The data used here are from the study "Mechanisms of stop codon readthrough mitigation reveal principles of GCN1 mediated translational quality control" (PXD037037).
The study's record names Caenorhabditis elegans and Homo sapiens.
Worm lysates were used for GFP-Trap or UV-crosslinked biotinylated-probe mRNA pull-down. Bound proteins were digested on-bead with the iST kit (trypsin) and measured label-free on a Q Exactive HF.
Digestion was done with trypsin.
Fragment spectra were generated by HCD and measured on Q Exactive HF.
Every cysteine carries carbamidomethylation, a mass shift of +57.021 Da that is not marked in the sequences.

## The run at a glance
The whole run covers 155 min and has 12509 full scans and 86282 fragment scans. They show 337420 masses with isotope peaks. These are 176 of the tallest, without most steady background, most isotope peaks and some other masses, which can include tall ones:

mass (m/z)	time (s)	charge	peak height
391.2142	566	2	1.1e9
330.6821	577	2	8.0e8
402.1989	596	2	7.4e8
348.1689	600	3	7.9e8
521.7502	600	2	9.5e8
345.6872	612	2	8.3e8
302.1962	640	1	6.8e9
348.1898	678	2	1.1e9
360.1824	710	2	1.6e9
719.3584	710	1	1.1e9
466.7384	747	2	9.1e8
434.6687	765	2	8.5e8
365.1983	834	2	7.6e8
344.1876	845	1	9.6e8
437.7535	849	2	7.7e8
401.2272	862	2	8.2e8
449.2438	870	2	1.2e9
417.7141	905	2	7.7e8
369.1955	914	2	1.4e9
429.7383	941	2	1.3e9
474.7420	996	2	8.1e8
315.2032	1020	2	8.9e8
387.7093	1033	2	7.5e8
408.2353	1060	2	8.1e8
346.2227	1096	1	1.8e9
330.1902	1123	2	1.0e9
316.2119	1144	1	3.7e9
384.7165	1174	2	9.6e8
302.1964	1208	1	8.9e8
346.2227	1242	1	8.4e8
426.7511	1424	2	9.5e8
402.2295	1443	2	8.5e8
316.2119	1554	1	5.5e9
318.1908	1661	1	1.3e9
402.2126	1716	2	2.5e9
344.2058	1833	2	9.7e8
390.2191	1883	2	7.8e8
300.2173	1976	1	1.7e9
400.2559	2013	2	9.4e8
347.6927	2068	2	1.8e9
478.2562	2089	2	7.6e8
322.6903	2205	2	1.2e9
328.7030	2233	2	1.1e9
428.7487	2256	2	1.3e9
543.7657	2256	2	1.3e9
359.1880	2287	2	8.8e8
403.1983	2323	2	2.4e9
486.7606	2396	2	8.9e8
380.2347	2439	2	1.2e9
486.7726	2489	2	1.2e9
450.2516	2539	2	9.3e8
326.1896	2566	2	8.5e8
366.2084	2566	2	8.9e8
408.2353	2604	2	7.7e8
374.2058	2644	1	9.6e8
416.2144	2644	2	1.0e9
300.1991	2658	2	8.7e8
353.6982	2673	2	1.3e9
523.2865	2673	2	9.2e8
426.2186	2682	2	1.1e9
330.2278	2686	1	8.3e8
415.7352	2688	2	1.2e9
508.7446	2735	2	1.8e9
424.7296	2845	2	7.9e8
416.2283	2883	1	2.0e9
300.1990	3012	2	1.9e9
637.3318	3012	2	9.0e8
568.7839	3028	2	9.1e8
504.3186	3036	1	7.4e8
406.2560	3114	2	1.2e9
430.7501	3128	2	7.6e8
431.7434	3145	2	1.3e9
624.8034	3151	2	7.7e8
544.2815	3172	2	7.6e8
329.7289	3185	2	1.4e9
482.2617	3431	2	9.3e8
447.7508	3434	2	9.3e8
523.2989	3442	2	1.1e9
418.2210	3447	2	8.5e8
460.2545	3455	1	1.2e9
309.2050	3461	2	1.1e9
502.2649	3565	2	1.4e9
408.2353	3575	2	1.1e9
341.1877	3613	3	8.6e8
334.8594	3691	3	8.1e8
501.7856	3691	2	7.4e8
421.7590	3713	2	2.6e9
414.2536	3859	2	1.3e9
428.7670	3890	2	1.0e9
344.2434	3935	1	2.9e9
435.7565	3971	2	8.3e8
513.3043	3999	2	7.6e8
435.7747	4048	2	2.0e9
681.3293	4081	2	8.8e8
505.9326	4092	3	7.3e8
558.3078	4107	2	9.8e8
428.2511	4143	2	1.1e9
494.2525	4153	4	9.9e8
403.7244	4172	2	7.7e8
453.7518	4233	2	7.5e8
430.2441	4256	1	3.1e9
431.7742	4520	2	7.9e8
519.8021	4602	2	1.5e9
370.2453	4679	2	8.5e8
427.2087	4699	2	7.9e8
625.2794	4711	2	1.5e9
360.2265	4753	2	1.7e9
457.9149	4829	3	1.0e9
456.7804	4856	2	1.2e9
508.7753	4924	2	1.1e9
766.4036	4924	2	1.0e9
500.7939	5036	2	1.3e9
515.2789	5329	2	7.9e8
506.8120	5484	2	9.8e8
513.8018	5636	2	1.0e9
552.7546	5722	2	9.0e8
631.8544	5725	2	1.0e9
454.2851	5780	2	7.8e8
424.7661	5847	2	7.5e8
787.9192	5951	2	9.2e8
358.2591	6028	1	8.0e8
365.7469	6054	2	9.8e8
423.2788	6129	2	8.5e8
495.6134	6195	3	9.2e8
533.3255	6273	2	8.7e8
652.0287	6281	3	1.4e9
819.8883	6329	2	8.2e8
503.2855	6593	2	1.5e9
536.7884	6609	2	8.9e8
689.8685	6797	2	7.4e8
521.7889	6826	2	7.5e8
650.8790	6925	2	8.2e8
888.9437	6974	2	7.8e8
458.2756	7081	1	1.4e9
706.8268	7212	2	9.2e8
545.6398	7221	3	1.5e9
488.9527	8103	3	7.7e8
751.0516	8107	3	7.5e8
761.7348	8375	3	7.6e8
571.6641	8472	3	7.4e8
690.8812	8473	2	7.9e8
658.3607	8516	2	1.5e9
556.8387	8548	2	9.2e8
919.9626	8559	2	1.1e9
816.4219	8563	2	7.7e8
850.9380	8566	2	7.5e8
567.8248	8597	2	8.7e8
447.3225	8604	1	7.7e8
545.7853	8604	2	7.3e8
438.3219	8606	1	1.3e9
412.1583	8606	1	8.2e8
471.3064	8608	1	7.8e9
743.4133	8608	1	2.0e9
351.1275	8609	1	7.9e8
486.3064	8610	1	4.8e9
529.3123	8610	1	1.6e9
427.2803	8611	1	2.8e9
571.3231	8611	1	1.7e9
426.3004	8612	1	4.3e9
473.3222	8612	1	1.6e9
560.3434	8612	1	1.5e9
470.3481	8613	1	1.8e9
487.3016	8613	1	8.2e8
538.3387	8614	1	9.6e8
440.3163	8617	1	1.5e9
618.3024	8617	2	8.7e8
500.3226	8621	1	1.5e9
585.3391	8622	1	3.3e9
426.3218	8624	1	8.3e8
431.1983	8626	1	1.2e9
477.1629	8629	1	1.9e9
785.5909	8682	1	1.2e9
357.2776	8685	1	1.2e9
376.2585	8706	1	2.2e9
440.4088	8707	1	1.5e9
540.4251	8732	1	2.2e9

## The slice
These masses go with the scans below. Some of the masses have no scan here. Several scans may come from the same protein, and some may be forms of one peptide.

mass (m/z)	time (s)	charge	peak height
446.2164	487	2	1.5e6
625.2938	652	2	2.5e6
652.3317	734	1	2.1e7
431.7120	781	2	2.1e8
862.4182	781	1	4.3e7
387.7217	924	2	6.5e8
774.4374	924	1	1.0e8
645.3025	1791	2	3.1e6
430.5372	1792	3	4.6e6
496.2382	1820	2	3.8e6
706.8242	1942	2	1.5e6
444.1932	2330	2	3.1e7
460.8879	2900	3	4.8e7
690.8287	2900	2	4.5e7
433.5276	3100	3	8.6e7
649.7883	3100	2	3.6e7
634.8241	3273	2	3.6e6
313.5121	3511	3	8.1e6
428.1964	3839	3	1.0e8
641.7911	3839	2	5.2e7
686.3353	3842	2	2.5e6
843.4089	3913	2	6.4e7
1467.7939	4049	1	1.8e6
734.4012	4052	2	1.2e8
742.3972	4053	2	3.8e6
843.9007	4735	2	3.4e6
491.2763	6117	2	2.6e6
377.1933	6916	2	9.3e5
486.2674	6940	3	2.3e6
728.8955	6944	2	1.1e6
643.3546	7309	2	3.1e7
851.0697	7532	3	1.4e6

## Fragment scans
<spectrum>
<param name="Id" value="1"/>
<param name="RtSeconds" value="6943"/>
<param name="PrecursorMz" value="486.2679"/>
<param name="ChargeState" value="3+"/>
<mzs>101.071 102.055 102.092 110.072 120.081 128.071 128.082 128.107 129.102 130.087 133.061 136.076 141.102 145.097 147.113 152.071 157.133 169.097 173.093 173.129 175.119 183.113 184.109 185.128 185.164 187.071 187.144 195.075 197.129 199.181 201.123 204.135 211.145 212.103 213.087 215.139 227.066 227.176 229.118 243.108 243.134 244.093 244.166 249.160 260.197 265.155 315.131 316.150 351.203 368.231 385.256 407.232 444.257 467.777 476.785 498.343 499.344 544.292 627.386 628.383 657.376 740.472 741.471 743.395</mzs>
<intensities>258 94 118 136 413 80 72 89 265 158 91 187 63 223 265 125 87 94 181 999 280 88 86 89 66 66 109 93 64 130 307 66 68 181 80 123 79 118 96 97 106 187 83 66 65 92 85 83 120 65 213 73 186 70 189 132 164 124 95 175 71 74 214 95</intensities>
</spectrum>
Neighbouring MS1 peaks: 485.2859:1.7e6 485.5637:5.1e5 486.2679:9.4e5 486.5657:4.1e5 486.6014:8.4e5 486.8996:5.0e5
Putative peptide: SITADQALIHM[Oxidation]IK
P(correct): 99%
Could also be: none
Matched peaks:
101.071,Imm-Q
110.072,Imm-H
129.102,y1-H2O
130.087,y1-NH3
147.113,y1
173.129,a2
183.113,b2-H2O
201.123,b2
260.197,y2
315.131,internal-ADQ
407.232,y3
544.292,y4
657.376,y5

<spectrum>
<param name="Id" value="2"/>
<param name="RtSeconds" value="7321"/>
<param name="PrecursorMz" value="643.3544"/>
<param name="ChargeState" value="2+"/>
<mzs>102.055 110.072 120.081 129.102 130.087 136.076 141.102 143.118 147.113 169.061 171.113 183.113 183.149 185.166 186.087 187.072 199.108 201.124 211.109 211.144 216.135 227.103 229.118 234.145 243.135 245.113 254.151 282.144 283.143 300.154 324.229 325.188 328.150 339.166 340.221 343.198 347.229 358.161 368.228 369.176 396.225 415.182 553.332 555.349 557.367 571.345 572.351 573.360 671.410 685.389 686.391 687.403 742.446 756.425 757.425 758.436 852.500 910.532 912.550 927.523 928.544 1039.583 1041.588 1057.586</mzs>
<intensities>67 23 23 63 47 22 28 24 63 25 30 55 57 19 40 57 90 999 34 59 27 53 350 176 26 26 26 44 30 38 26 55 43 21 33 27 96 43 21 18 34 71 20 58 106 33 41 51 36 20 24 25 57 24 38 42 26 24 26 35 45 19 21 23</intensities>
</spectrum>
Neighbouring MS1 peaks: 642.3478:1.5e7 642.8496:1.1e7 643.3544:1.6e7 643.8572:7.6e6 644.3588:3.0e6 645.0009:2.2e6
Putative peptide: DLEGLANP[Oxidation]IISK
P(correct): 70%
Could also be: none
Matched peaks:
102.055,Imm-E
129.102,y1-H2O
130.087,y1-NH3
143.118,internal-GL-CO
147.113,y1
169.061,internal-EG-H2O
171.113,internal-GL
186.087,internal-AN
187.072,internal-EG
201.124,a2
211.109,b2-H2O
216.135,y2-H2O
229.118,b2
234.145,y2
243.135,internal-LE
282.144,internal-LEG-H2O
300.154,internal-LEG
340.221,internal-P[Oxidation]II
347.229,y3
358.161,b3
415.182,b4
555.349,y5-H2O
573.360,y5
687.403,y6
758.436,y7
910.532,y9-H2O
928.544,y9
1039.583,y10-H2O
1057.586,y10

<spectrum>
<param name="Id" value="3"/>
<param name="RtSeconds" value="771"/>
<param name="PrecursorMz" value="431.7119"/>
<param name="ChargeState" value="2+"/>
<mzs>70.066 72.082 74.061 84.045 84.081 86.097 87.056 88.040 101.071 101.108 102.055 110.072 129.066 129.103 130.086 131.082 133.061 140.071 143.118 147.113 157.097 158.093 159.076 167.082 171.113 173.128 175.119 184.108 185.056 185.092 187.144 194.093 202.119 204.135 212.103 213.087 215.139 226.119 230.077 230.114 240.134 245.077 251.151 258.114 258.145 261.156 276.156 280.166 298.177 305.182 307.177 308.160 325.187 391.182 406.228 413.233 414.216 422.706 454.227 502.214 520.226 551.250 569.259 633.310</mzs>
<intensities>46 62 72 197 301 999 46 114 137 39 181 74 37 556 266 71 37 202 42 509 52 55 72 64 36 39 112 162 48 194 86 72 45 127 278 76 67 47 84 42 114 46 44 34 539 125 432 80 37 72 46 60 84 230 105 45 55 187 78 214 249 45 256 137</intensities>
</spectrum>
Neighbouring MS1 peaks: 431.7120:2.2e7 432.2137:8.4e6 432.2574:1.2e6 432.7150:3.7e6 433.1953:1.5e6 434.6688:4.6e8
Putative peptide: QTIEDEK
P(correct): 98%
Could also be: none
Matched peaks:
74.061,Imm-T
84.045,Imm-E-H2O
84.081,Imm-K-NH3
86.097,Imm-L/I
88.040,Imm-D
101.071,a1
101.108,Imm-K
102.055,Imm-E
129.103,y1-H2O
130.086,y1-NH3
147.113,y1
187.144,internal-TI-CO
202.119,a2
212.103,b2-H2O
213.087,b2-NH3
215.139,internal-TI
230.114,b2
245.077,internal-ED
258.145,y2-H2O
276.156,y2
325.187,b3-H2O
391.182,y3
422.706,parent-H2O++
454.227,b4-H2O
502.214,y4-H2O
520.226,y4
569.259,b5-H2O
633.310,y5

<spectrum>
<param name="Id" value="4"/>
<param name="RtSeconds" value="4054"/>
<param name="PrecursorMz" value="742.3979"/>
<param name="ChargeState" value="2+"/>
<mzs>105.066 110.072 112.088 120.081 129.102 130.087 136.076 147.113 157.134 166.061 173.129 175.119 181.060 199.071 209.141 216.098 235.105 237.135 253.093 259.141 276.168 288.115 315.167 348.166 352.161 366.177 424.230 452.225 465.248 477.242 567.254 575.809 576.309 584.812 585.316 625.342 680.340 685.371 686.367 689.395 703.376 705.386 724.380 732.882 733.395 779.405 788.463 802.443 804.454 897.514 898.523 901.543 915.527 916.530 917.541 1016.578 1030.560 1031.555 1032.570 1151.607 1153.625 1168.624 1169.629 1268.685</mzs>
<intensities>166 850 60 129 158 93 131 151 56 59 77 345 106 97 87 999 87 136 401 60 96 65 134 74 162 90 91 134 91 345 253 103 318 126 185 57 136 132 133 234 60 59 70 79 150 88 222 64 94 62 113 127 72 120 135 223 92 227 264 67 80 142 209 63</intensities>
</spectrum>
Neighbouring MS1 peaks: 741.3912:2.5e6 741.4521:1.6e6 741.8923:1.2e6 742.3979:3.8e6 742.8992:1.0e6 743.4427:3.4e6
Putative peptide: unassigned

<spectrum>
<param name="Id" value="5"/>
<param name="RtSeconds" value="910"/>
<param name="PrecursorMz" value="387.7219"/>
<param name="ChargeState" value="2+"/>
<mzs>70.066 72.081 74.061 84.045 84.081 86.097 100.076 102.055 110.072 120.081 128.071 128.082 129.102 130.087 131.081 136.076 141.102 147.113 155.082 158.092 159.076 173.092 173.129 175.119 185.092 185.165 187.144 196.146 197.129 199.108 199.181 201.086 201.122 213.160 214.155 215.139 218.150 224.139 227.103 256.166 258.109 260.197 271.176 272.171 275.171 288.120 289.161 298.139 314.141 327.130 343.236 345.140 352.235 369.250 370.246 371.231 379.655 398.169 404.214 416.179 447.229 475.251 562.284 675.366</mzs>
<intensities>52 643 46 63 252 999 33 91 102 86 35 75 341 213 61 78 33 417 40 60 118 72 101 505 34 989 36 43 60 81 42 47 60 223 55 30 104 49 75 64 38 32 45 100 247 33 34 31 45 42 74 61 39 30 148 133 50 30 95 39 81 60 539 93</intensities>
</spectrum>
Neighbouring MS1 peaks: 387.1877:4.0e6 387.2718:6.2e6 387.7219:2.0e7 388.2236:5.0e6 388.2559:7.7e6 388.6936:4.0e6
Putative peptide: VISAEGAK
P(correct): 99%
Could also be: none
Matched peaks:
72.081,Imm-V
84.045,Imm-E-H2O
84.081,Imm-K-NH3
86.097,Imm-L/I
102.055,Imm-E
129.102,y1-H2O
130.087,y1-NH3
131.081,internal-SA-CO
147.113,y1
159.076,internal-SA
173.092,internal-AE-CO
185.165,a2
201.086,internal-AE
201.122,y2-NH3
213.160,b2
218.150,y2
258.109,internal-AEG
275.171,y3
288.120,internal-SAE
343.236,a4
345.140,internal-SAEG
371.231,b4
404.214,y4
475.251,y5
562.284,y6
675.366,y7

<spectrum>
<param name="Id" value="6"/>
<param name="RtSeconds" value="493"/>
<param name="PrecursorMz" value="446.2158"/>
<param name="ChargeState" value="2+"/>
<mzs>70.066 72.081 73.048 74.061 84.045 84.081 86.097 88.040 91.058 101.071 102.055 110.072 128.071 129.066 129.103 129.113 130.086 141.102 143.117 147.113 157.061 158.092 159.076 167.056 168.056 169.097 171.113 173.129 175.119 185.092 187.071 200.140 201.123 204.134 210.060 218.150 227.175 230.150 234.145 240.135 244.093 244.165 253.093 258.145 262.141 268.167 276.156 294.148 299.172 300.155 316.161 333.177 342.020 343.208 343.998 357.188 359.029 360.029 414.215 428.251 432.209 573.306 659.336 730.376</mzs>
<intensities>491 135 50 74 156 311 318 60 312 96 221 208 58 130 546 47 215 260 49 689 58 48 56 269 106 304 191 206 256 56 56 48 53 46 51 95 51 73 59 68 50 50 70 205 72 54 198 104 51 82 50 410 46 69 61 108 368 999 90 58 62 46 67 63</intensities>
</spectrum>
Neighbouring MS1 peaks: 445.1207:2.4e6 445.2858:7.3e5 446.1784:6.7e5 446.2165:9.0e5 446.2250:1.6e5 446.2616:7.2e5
Putative peptide: PAVQSDM[Oxidation]K
P(correct): 95%
Could also be: none
Matched peaks:
70.066,Imm-P
72.081,Imm-V
84.045,Imm-Q-NH3
84.081,Imm-K-NH3
88.040,Imm-D
101.071,Imm-Q
129.103,y1-H2O
130.086,y1-NH3
141.102,a2
147.113,y1
169.097,b2
230.150,y2-CH4SO
268.167,b3
294.148,y2
299.172,internal-AVQ
414.215,parent-CH4SO++
432.209,y4-CH4SO
659.336,y6-CH4SO
730.376,y7-CH4SO

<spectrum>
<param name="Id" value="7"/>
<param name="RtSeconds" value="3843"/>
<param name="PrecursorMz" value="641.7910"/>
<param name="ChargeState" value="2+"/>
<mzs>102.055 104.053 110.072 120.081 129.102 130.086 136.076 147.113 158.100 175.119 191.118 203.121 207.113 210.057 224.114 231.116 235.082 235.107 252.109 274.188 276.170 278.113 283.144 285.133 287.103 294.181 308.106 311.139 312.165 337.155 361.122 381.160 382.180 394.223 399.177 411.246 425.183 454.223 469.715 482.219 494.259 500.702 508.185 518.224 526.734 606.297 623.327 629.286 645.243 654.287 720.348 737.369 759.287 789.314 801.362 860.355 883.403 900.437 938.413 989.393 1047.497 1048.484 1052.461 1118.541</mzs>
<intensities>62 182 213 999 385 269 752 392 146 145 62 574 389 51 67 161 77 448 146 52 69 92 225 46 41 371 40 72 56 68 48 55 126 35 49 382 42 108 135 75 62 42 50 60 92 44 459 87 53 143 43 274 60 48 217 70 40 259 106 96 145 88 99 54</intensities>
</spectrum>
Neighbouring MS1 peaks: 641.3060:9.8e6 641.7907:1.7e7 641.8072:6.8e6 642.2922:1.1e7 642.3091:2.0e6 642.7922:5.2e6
Putative peptide: MVNHFCAEFK
P(correct): 99%
Could also be: none
Matched peaks:
102.055,Imm-E
104.053,Imm-M
110.072,Imm-H
120.081,Imm-F
129.102,y1-H2O
130.086,y1-NH3
147.113,y1
203.121,a2
224.114,internal-NH-CO
231.116,b2
252.109,internal-NH
276.170,y2-H2O
285.133,internal-HF
294.181,y2
308.106,internal-FC
399.177,internal-NHF
454.223,a4
469.715,y7++
482.219,b4
494.259,y4
508.185,internal-FCAE
518.224,y8-NH3++
526.734,y8++
629.286,b5
654.287,y5
789.314,b6
801.362,y6
860.355,b7
938.413,y7
989.393,b8
1052.461,y8
Further peaks fit a co-eluting peptide: YAFYNPDHVR [z=2] - y1 175.119, b2 235.107, y2 274.188, y3 411.246, y5 623.327, y6 737.369, y7 900.437, y8 1047.497, y9 1118.541

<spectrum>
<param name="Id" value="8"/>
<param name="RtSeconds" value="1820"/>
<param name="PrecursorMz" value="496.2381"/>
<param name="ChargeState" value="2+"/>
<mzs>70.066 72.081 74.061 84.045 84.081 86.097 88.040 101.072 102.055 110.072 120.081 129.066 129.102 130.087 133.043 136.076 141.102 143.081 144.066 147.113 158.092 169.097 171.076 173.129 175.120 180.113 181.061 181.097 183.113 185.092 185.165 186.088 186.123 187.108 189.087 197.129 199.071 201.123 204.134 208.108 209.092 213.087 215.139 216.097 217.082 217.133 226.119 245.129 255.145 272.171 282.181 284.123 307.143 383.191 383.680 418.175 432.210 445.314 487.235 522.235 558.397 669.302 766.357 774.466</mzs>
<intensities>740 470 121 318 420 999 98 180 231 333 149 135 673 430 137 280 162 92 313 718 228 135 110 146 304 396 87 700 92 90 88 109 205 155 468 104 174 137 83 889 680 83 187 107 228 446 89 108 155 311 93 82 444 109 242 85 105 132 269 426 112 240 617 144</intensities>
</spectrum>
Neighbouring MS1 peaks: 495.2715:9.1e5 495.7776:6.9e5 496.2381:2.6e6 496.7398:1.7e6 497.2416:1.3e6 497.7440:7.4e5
Putative peptide: QPPFSQCK
P(correct): 99%
Could also be: none
Matched peaks:
70.066,Imm-P
84.045,Imm-Q-NH3
84.081,Imm-K-NH3
101.072,a1
120.081,Imm-F
129.102,y1-H2O
130.087,y1-NH3
133.043,Imm-C(cam)
147.113,y1
208.108,b2-H2O
209.092,b2-NH3
226.119,b2
307.143,y2
383.680,y6++
418.175,y3-NH3
432.210,y7++
487.235,parent-H2O++
522.235,y4
669.302,y5
766.357,y6

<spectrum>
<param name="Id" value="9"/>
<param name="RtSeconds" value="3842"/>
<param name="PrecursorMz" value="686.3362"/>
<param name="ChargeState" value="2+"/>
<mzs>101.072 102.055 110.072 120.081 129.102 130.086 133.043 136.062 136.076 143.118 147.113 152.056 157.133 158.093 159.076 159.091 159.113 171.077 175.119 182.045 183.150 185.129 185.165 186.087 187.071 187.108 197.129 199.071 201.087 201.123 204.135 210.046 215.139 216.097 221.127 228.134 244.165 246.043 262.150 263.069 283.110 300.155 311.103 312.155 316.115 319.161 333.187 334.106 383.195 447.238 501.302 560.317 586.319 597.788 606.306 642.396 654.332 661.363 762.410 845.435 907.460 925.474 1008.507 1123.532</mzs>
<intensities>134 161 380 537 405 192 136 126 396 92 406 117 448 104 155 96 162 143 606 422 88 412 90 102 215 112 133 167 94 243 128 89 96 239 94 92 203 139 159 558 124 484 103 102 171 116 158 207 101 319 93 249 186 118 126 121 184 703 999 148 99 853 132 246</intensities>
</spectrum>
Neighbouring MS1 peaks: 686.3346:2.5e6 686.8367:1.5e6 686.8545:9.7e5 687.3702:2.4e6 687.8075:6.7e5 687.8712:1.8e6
Putative peptide: LADM[Oxidation]YTTLNASR
P(correct): 99%
Could also be: none
Matched peaks:
136.076,Imm-Y
157.133,a2
158.093,y1-NH3
159.076,internal-AS
175.119,y1
185.129,b2
186.087,internal-NA
187.071,internal-AD
197.129,internal-TL-H2O
215.139,internal-TL
228.134,internal-LN
262.150,y2
263.069,internal-DM[Oxidation]
283.110,internal-M[Oxidation]Y-CO
300.155,b3
311.103,internal-M[Oxidation]Y
333.187,y3
334.106,internal-ADM[Oxidation]
383.195,b4-CH4SO
560.317,y5
654.332,parent-CH4SO++
661.363,y6
762.410,y7
907.460,y8-H2O
925.474,y8
1008.507,y9-CH4SO
1123.532,y10-CH4SO

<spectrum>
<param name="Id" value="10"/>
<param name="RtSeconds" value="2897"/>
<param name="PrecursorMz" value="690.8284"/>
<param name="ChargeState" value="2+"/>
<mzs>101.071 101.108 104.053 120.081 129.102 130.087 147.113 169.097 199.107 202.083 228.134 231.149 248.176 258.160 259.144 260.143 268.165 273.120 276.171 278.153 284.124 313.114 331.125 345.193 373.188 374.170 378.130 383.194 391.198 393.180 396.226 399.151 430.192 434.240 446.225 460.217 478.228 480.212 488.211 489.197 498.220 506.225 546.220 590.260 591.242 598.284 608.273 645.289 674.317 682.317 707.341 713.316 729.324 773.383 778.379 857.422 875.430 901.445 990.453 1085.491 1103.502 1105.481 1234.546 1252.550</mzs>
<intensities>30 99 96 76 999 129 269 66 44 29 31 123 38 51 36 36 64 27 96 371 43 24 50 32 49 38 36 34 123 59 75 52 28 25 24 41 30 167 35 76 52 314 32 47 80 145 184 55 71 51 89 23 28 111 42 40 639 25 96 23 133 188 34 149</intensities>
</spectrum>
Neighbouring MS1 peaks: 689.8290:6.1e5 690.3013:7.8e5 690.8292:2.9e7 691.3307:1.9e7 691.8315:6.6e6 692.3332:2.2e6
Putative peptide: KFDDPAVQSDMK
P(correct): 99%
Could also be: none
Matched peaks:
101.071,Imm-Q
101.108,a1
104.053,Imm-M
120.081,Imm-F
129.102,y1-H2O
130.087,y1-NH3
147.113,y1
169.097,internal-PA
228.134,internal-VQ
248.176,a2
258.160,b2-H2O
259.144,b2-NH3
260.143,y2-H2O
268.165,internal-PAV
276.171,b2
278.153,y2
284.124,internal-DPA
313.114,internal-QSD-H2O
331.125,internal-QSD
373.188,b3-H2O
374.170,b3-NH3
378.130,internal-FDD
383.194,internal-DPAV
391.198,b3
393.180,y3
396.226,internal-PAVQ
399.151,internal-DDPA
430.192,internal-VQSD
478.228,a4
480.212,y4
488.211,b4-H2O
489.197,b4-NH3
506.225,b4
590.260,y5-H2O
591.242,y5-NH3
598.284,internal-PAVQSD
608.273,y5
674.317,b6
682.317,parent-NH3++
707.341,y6
773.383,b7
778.379,y7
857.422,y8-H2O
875.430,y8
901.445,b8
990.453,y9
1085.491,b10-H2O
1103.502,b10
1105.481,y10
1234.546,b11
1252.550,y11

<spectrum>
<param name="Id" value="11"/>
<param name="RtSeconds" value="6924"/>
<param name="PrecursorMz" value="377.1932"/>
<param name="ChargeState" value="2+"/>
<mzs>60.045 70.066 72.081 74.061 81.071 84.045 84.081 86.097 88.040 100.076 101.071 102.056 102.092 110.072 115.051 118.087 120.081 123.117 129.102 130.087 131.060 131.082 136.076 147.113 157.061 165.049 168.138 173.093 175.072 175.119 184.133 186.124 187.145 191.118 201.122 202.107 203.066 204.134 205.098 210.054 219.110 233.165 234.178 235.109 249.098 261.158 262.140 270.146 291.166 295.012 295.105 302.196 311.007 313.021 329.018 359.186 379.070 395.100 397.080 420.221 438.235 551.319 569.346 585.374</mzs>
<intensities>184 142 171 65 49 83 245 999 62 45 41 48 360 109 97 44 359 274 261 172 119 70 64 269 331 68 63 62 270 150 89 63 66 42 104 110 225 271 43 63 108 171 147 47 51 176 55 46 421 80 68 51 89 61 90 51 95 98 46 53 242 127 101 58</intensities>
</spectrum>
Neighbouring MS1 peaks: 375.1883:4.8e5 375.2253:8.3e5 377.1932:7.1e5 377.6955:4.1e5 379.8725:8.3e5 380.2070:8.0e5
Putative peptide: SDLFSGK
P(correct): 99%
Could also be: none
Matched peaks:
60.045,a1
84.081,Imm-K-NH3
86.097,Imm-L/I
88.040,Imm-D
120.081,Imm-F
129.102,y1-H2O
130.087,y1-NH3
147.113,y1
175.072,a2
186.124,y2-H2O
203.066,b2
204.134,y2
233.165,internal-LF-CO
235.109,internal-FS
261.158,internal-LF
291.166,y3
420.221,y4-H2O
438.235,y4
551.319,y5

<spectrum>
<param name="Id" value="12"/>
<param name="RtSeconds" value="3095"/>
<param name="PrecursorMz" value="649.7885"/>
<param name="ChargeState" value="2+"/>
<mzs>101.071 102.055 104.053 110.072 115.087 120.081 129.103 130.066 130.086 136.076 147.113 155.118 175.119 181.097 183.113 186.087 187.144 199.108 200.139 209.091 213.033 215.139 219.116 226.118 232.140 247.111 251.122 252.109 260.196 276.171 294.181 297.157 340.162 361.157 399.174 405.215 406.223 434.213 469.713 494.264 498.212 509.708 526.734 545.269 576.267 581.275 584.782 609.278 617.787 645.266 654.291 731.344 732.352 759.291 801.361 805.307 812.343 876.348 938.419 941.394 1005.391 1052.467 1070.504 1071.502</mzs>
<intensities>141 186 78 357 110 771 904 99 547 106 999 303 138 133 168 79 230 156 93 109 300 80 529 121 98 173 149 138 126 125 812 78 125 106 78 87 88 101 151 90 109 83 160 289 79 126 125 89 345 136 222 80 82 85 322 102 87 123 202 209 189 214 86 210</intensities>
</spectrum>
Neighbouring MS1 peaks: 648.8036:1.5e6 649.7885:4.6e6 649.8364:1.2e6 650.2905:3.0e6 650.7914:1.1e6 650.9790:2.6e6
Compared with scan 7, this peptide measures about 15.99 Da heavier. The peaks in common include that scan's y2, y4, y5, y6, y7, y7++, y8 and y8++. Moved by the same mass: that scan's b2 to 247.111, b4 to 498.212, b6 to 805.307, b7 to 876.348, b8 to 1005.391.
Putative peptide: M[Oxidation]VNHFCAEFK
P(correct): 99%
Could also be: none
Matched peaks:
102.055,Imm-E
104.053,Imm-M
110.072,Imm-H
120.081,Imm-F
129.103,y1-H2O
130.086,y1-NH3
147.113,y1
183.113,b2-CH4SO
219.116,a2
247.111,b2
252.109,internal-NH
276.171,y2-H2O
294.181,y2
297.157,b3-CH4SO
361.157,b3
405.215,y3-H2O
434.213,b4-CH4SO
469.713,y7++
494.264,y4
498.212,b4
526.734,y8++
576.267,y9++
617.787,parent-CH4SO++
654.291,y5
801.361,y6
805.307,b6
876.348,b7
938.419,y7
941.394,b8-CH4SO
1005.391,b8
1052.467,y8

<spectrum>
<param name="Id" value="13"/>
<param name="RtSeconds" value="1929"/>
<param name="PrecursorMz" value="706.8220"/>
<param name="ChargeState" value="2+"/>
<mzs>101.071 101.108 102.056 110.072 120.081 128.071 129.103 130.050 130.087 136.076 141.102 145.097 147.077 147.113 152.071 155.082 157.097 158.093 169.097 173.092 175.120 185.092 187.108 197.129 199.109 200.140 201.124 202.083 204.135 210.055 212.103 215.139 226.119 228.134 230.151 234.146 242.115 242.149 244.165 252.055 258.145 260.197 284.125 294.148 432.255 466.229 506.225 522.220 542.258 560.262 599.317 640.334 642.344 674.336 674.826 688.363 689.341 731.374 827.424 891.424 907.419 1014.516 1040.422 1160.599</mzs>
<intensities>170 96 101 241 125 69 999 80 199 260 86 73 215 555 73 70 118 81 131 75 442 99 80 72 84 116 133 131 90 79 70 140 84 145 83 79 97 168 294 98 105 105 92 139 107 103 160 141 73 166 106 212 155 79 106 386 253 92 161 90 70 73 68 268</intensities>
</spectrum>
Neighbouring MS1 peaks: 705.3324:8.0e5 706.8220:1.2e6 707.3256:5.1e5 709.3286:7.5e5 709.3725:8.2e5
Putative peptide: KFDDP[Oxidation]AVQSDM[Oxidation]K
P(correct): 35%
Could also be: none
Matched peaks:
101.071,Imm-Q
101.108,a1
120.081,Imm-F
129.103,y1-H2O
130.087,y1-NH3
147.113,y1
230.151,y2-CH4SO
294.148,y2
506.225,b4
674.826,parent-CH4SO++
907.419,y8

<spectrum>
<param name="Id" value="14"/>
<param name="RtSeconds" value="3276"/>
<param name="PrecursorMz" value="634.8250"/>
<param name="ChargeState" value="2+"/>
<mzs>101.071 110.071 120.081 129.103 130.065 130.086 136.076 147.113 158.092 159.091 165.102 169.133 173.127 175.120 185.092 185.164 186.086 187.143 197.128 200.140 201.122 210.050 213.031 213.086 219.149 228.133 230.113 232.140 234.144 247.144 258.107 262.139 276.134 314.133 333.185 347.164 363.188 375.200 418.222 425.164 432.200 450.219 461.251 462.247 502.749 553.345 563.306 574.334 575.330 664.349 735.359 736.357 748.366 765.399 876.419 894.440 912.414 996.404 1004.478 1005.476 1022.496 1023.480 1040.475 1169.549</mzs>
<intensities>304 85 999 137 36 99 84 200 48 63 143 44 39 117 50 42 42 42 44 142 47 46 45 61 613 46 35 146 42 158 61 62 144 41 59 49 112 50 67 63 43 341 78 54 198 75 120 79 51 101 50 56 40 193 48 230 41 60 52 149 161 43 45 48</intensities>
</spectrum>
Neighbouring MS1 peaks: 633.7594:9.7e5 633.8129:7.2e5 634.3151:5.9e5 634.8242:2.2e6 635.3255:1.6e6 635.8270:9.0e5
Putative peptide: VFQETTISTDK
P(correct): 99%
Could also be: none
Matched peaks:
101.071,Imm-Q
120.081,Imm-F
129.103,y1-H2O
130.086,y1-NH3
147.113,y1
173.127,internal-IS-CO
201.122,internal-IS
219.149,a2
230.113,internal-QE-CO
247.144,b2
258.107,internal-QE
262.139,y2
276.134,internal-FQ
363.188,y3
375.200,b3
450.219,y4
502.749,y9-H2O++
563.306,y5
664.349,y6
748.366,y7-NH3
765.399,y7
894.440,y8
1004.478,y9-H2O
1005.476,y9-NH3
1022.496,y9

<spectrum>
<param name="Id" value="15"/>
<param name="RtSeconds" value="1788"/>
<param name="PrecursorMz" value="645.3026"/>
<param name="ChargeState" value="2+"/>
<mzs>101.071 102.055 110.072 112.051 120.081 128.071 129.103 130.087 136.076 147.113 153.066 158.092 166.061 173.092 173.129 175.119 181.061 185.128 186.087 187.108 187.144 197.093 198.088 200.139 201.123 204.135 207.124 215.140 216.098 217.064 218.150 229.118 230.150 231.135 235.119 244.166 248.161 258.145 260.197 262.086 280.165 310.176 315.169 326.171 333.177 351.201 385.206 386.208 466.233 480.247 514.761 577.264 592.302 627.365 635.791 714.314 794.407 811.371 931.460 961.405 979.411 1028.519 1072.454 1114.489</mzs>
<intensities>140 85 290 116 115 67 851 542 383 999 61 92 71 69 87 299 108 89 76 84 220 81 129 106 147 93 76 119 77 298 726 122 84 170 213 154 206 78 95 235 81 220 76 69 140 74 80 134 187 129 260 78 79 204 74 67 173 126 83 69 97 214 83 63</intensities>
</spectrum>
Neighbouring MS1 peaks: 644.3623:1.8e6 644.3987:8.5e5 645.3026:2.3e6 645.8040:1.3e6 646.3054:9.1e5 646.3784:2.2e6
Putative peptide: M[Oxidation]NPHNTVFDAK
P(correct): 99%
Could also be: none
Matched peaks:
110.072,Imm-H
120.081,Imm-F
129.103,y1-H2O
130.087,y1-NH3
147.113,y1
198.088,b2-CH4SO
200.139,y2-H2O
201.123,y2-NH3
207.124,internal-PH-CO
216.098,internal-NT
218.150,y2
235.119,internal-PH
262.086,b2
315.169,y3-H2O
333.177,y3
466.233,y8++
480.247,y4
514.761,y9++
794.407,y7
931.460,y8
1028.519,y9
1072.454,b9

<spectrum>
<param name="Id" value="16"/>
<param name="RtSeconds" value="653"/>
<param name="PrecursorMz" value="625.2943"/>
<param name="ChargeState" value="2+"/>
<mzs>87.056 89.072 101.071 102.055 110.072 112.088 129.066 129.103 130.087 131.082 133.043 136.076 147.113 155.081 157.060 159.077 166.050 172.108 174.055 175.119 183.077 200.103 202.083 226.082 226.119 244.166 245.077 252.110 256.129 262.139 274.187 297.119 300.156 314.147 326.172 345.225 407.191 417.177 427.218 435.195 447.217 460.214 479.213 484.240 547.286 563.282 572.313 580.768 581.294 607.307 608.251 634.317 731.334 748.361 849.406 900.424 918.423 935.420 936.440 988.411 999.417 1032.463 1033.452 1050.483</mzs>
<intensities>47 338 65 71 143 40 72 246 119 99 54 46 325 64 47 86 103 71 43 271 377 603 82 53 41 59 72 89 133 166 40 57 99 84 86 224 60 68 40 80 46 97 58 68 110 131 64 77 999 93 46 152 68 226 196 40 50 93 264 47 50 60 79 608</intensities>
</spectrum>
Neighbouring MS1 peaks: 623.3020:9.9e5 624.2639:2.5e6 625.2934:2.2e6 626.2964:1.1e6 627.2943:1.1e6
Putative peptide: AQNSTNSSDAVR
P(correct): 99%
Could also be: none
Matched peaks:
87.056,Imm-N
101.071,Imm-Q
112.088,Imm-R-NH3
172.108,a2
175.119,y1
183.077,b2-NH3
200.103,b2
202.083,internal-NS
274.187,y2
297.119,b3-NH3
314.147,b3
345.225,y3
417.177,internal-NSTN
460.214,y9-NH3++
547.286,y5
580.768,y11-H2O++
634.317,y6
731.334,y7-NH3
748.361,y7
849.406,y8
918.423,y9-H2O
936.440,y9
1032.463,y10-H2O
1033.452,y10-NH3
1050.483,y10

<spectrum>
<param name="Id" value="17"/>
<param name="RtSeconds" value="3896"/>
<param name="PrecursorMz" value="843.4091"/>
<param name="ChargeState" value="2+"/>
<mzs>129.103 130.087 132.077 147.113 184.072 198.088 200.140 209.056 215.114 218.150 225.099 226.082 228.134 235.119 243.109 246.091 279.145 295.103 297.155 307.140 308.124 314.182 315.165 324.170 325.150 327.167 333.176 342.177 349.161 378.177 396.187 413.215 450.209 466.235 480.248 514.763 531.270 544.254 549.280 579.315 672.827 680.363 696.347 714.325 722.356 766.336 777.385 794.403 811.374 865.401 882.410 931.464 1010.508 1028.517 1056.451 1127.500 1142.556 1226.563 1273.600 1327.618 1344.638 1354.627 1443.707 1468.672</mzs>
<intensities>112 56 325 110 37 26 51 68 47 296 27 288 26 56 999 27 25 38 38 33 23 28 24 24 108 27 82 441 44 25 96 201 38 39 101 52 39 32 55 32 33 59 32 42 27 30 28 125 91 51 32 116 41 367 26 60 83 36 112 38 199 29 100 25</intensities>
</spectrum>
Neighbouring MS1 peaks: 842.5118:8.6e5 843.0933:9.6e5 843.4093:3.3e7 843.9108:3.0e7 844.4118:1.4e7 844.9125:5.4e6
Compared with scan 15, this peptide measures about 396.21 Da heavier. Recurring here: that scan's y2, y3, y4, y7, y8, y8++, y9 and y9++. Shifted by that mass: scan 15's b9 to 1468.672 (b13 here).
Putative peptide: NQVAMNPHNTVFDAK
P(correct): 99%
Could also be: none
Matched peaks:
129.103,y1-H2O
130.087,y1-NH3
147.113,y1
200.140,y2-H2O
215.114,a2
218.150,y2
225.099,b2-H2O
226.082,b2-NH3
228.134,internal-QV
235.119,internal-PH
243.109,b2
246.091,internal-MN
314.182,a3
315.165,y3-H2O
324.170,b3-H2O
325.150,b3-NH3
333.176,y3
342.177,b3
349.161,internal-NPH
396.187,b4-NH3
413.215,b4
450.209,internal-PHNT
466.235,y8++
480.248,y4
514.763,y9++
544.254,b5
549.280,internal-PHNTV
579.315,y5
672.827,y12++
680.363,y6
696.347,internal-PHNTVF
722.356,y13++
777.385,y7-NH3
794.403,y7
931.464,y8
1010.508,y9-H2O
1028.517,y9
1142.556,y10
1273.600,y11
1327.618,y12-NH3
1344.638,y12
1443.707,y13
1468.672,b13

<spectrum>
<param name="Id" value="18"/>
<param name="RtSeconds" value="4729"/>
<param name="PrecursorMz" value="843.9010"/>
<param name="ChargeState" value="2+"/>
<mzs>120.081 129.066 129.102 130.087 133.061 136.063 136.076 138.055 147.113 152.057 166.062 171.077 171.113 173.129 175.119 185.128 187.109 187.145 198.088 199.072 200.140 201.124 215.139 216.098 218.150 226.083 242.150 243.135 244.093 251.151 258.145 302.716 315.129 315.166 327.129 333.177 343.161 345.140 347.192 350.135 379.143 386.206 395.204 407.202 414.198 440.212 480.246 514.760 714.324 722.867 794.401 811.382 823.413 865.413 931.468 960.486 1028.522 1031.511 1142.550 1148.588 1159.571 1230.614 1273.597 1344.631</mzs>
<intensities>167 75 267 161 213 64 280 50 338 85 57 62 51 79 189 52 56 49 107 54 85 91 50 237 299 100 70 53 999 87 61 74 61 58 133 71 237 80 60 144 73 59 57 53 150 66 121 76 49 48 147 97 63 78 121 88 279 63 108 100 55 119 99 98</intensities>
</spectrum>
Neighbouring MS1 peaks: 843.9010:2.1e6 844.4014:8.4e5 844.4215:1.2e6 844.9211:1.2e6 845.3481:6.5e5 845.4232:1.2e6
Relative to scan 17, the neutral mass is about 0.98 Da heavier. Recurring here: that scan's y4, y7, y8, y9, y9++, y10, y11 and y12. Shifted by that mass: scan 17's b2 to 244.093, b3 to 343.161, b4 to 414.198.
Putative peptide: N[Deamidated]QVAMNPHNTVFDAK
P(correct): 85%
Could also be: NQ[Deamidated]VAMNPHNTVFDAK - 10%
Matched peaks under the best match:
120.081,Imm-F
129.102,y1-H2O
130.087,y1-NH3
147.113,y1
171.113,internal-VA
200.140,y2-H2O
201.124,y2-NH3
216.098,a2
218.150,y2
226.083,b2-H2O
244.093,b2
315.166,a3
333.177,y3
343.161,b3
386.206,a4
414.198,b4
480.246,y4
514.760,y9++
794.401,y7
931.468,y8
1028.522,y9
1142.550,y10
1273.597,y11
1344.631,y12

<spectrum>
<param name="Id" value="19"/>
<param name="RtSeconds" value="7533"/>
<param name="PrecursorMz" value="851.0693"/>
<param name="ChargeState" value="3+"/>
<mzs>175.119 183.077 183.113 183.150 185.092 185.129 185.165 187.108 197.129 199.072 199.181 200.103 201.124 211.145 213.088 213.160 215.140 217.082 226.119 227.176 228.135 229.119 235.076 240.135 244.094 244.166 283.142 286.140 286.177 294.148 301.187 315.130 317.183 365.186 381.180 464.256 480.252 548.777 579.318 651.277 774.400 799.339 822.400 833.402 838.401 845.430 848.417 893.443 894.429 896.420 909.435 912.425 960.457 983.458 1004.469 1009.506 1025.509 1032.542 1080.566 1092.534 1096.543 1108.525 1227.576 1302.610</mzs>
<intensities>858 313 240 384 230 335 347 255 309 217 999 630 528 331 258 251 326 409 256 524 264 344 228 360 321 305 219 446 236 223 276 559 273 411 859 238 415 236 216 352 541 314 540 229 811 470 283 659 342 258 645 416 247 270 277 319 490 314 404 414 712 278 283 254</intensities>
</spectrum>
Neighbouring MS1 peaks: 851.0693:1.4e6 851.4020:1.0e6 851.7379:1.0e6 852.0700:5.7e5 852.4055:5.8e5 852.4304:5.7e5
Putative peptide: LISGEHM[Oxidation]GALAMSEAQAGSDVVSM[Oxidation]K
P(correct): 90%
Could also be: LISGEHM[Oxidation]GALAM[Oxidation]SEAQAGSDVVSMK - 10%
Matched peaks under the best match:
199.181,a2
227.176,b2
286.177,internal-VVS
294.148,y2
317.183,y3-CH4SO
381.180,y3
480.252,y4
548.777,b11++
579.318,y5
774.400,y8-CH4SO
838.401,y8
909.435,y9
912.425,b9
1025.509,b10
1032.542,b11-CH4SO
1096.543,b11
1108.525,y11
1227.576,b12

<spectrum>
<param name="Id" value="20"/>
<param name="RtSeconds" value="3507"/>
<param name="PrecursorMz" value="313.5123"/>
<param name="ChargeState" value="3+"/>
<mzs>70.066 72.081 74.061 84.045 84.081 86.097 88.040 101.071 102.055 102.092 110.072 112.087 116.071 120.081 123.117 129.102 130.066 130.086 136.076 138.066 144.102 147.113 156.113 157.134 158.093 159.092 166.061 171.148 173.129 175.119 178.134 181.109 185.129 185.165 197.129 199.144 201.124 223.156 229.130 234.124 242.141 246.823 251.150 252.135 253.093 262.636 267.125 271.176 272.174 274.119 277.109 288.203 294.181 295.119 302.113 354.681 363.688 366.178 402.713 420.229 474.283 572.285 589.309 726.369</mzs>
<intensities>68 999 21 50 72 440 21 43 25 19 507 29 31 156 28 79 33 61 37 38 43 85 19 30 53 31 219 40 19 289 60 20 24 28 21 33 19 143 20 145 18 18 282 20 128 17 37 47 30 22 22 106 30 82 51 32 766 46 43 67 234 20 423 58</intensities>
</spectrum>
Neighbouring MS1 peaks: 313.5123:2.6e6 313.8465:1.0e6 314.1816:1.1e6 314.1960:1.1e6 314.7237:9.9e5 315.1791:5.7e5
Putative peptide: VLHDWIR
P(correct): 99%
Could also be: none
Matched peaks:
72.081,Imm-V
86.097,Imm-L/I
88.040,Imm-D
110.072,Imm-H
112.087,Imm-R-NH3
158.093,y1-NH3
159.092,Imm-W
175.119,y1
185.165,a2
223.156,internal-LH-CO
229.130,y3-NH3++
251.150,internal-LH
253.093,internal-HD
271.176,y2-NH3
274.119,internal-DW-CO
288.203,y2
302.113,internal-DW
354.681,y5-H2O++
363.688,y5++
366.178,internal-LHD
420.229,y6++
474.283,y3
572.285,y4-NH3
589.309,y4
726.369,y5

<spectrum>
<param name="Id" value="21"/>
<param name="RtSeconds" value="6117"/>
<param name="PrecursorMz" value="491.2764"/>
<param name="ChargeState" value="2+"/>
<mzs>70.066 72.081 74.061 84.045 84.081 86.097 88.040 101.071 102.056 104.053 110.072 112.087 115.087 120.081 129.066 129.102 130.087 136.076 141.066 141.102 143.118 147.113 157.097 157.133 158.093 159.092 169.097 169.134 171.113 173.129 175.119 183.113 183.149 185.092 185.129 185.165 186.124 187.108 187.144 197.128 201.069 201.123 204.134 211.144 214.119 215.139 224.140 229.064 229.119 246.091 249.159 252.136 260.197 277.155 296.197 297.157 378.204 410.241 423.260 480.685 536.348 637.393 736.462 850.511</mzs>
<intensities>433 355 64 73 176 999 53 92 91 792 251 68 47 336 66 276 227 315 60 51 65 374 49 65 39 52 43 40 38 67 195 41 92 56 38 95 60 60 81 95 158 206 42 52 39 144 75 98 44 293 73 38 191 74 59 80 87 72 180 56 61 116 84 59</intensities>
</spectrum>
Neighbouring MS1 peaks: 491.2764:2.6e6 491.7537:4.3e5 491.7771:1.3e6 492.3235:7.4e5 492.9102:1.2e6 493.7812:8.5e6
Putative peptide: MNVTIYLK
P(correct): 99%
Could also be: none
Matched peaks:
72.081,Imm-V
74.061,Imm-T
84.081,Imm-K-NH3
86.097,Imm-L/I
104.053,Imm-M
129.102,y1-H2O
130.087,y1-NH3
136.076,Imm-Y
147.113,y1
173.129,internal-VT-CO
183.113,internal-VT-H2O
186.124,internal-NV-CO
187.144,internal-TI-CO
197.128,internal-TI-H2O
201.123,internal-VT
214.119,internal-NV
215.139,internal-TI
229.064,b2-NH3
246.091,b2
249.159,internal-IY-CO
260.197,y2
277.155,internal-IY
378.204,internal-TIY
423.260,y3
536.348,y4
637.393,y5
736.462,y6
850.511,y7

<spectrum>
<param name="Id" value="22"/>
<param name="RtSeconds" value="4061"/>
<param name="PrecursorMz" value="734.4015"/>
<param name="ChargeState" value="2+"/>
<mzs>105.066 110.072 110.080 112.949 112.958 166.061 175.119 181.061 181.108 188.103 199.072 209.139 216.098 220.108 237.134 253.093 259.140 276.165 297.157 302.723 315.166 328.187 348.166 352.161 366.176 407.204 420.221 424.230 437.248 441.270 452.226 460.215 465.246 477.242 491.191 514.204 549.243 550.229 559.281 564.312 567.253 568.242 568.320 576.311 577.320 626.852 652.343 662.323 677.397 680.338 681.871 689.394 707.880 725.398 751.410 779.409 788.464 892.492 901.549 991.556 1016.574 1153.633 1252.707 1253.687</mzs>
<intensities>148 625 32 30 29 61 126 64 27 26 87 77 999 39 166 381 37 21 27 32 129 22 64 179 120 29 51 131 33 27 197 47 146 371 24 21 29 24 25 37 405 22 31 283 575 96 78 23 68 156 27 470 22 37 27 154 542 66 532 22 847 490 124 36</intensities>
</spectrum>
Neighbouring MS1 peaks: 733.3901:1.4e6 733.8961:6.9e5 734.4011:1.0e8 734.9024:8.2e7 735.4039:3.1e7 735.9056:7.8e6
Putative peptide: SQVHDIVLVGGSTR
P(correct): 99%
Could also be: none
Matched peaks:
110.072,Imm-H
175.119,y1
188.103,a2
199.072,b2-NH3
209.139,internal-VH-CO
216.098,b2
237.134,internal-VH
253.093,internal-HD
259.140,y2-NH3
276.165,y2
297.157,b3-H2O
315.166,b3
328.187,internal-DIV
352.161,internal-VHD
366.176,internal-HDI
420.221,y4
424.230,a4
441.270,internal-DIVL
452.226,b4
460.215,y5-NH3
465.246,internal-VHDI
477.242,y5
549.243,b5-H2O
550.229,b5-NH3
559.281,y6-NH3
567.253,b5
568.320,y11-H2O++
576.311,y6
577.320,y11++
626.852,y12++
652.343,a6
662.323,b6-H2O
680.338,b6
689.394,y7
725.398,parent-H2O++
751.410,a7
779.409,b7
788.464,y8
892.492,b8
901.549,y9
991.556,b9
1016.574,y10
1153.633,y11
1252.707,y12

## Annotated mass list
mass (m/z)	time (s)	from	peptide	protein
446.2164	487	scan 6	PAVQSDM[Oxidation]K	hsp-1
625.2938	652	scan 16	AQNSTNSSDAVR	Small, acid-soluble spore protein gamma-type (H9G342)
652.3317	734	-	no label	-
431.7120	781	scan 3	QTIEDEK	hsp-1
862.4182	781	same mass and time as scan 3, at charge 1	QTIEDEK	hsp-1
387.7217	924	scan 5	VISAEGAK	hsp-1
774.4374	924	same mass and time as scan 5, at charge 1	VISAEGAK	hsp-1
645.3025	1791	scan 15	M[Oxidation]NPHNTVFDAK	hsp-1
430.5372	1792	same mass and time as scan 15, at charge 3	M[Oxidation]NPHNTVFDAK	hsp-1
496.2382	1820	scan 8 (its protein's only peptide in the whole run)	QPPFSQCK	TIL domain-containing protein (P90911) (rests on one peptide)
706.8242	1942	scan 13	KFDDP[Oxidation]AVQSDM[Oxidation]K (only a guess)	hsp-1, if the peptide is right
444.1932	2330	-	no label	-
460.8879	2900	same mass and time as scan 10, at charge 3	KFDDPAVQSDMK	hsp-1
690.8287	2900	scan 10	KFDDPAVQSDMK	hsp-1
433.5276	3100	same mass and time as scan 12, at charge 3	M[Oxidation]VNHFCAEFK	hsp-1
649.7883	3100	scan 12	M[Oxidation]VNHFCAEFK	hsp-1
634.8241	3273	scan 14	VFQETTISTDK	rrp-1
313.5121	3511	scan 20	VLHDWIR	rrp-1
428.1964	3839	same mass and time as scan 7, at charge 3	MVNHFCAEFK	hsp-1
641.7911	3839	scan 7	MVNHFCAEFK	hsp-1
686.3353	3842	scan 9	LADM[Oxidation]YTTLNASR	ivd-1
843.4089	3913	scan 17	NQVAMNPHNTVFDAK	hsp-1
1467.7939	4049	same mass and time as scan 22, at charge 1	SQVHDIVLVGGSTR	hsp-1
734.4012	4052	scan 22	SQVHDIVLVGGSTR	hsp-1
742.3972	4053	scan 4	no label	-
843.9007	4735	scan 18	N[Deamidated]QVAMNPHNTVFDAK (site uncertain)	hsp-1
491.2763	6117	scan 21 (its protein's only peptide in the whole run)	MNVTIYLK	R107.2 (rests on one peptide)
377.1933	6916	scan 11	SDLFSGK	hsp-1
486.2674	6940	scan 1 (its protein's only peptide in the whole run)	SITADQALIHM[Oxidation]IK	slc-36.2 (rests on one peptide)
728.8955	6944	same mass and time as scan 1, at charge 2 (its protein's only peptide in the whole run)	SITADQALIHM[Oxidation]IK	slc-36.2 (rests on one peptide)
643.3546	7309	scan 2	DLEGLANP[Oxidation]IISK (uncertain)	hsp-1, if the peptide is right
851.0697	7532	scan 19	LISGEHM[Oxidation]GALAMSEAQAGSDVVSM[Oxidation]K (site uncertain)	ivd-1

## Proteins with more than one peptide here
- Scans 3, 5, 6, 7, 10, 11, 12, 15, 17, 18 and 22: 9 peptides of Heat shock protein hsp-1 (hsp-1, P09446). These scans cover residues 57-71, 77-88, 94-101, 238-247, 330-343, 352-358 and 552-558 of its 640 residues. Scans 2 and 13 may belong here too.
- Scans 9 and 19: 2 peptides of Isovaleryl-CoA dehydrogenase, mitochondrial (ivd-1, G5EEH6). These scans cover residues 150-174 and 321-332 of its 419 residues.
- Scans 14 and 20: 2 peptides of Ribosomal RNA processing protein 1 homolog (rrp-1, Q18674). These scans cover residues 30-36 and 146-156 of its 397 residues.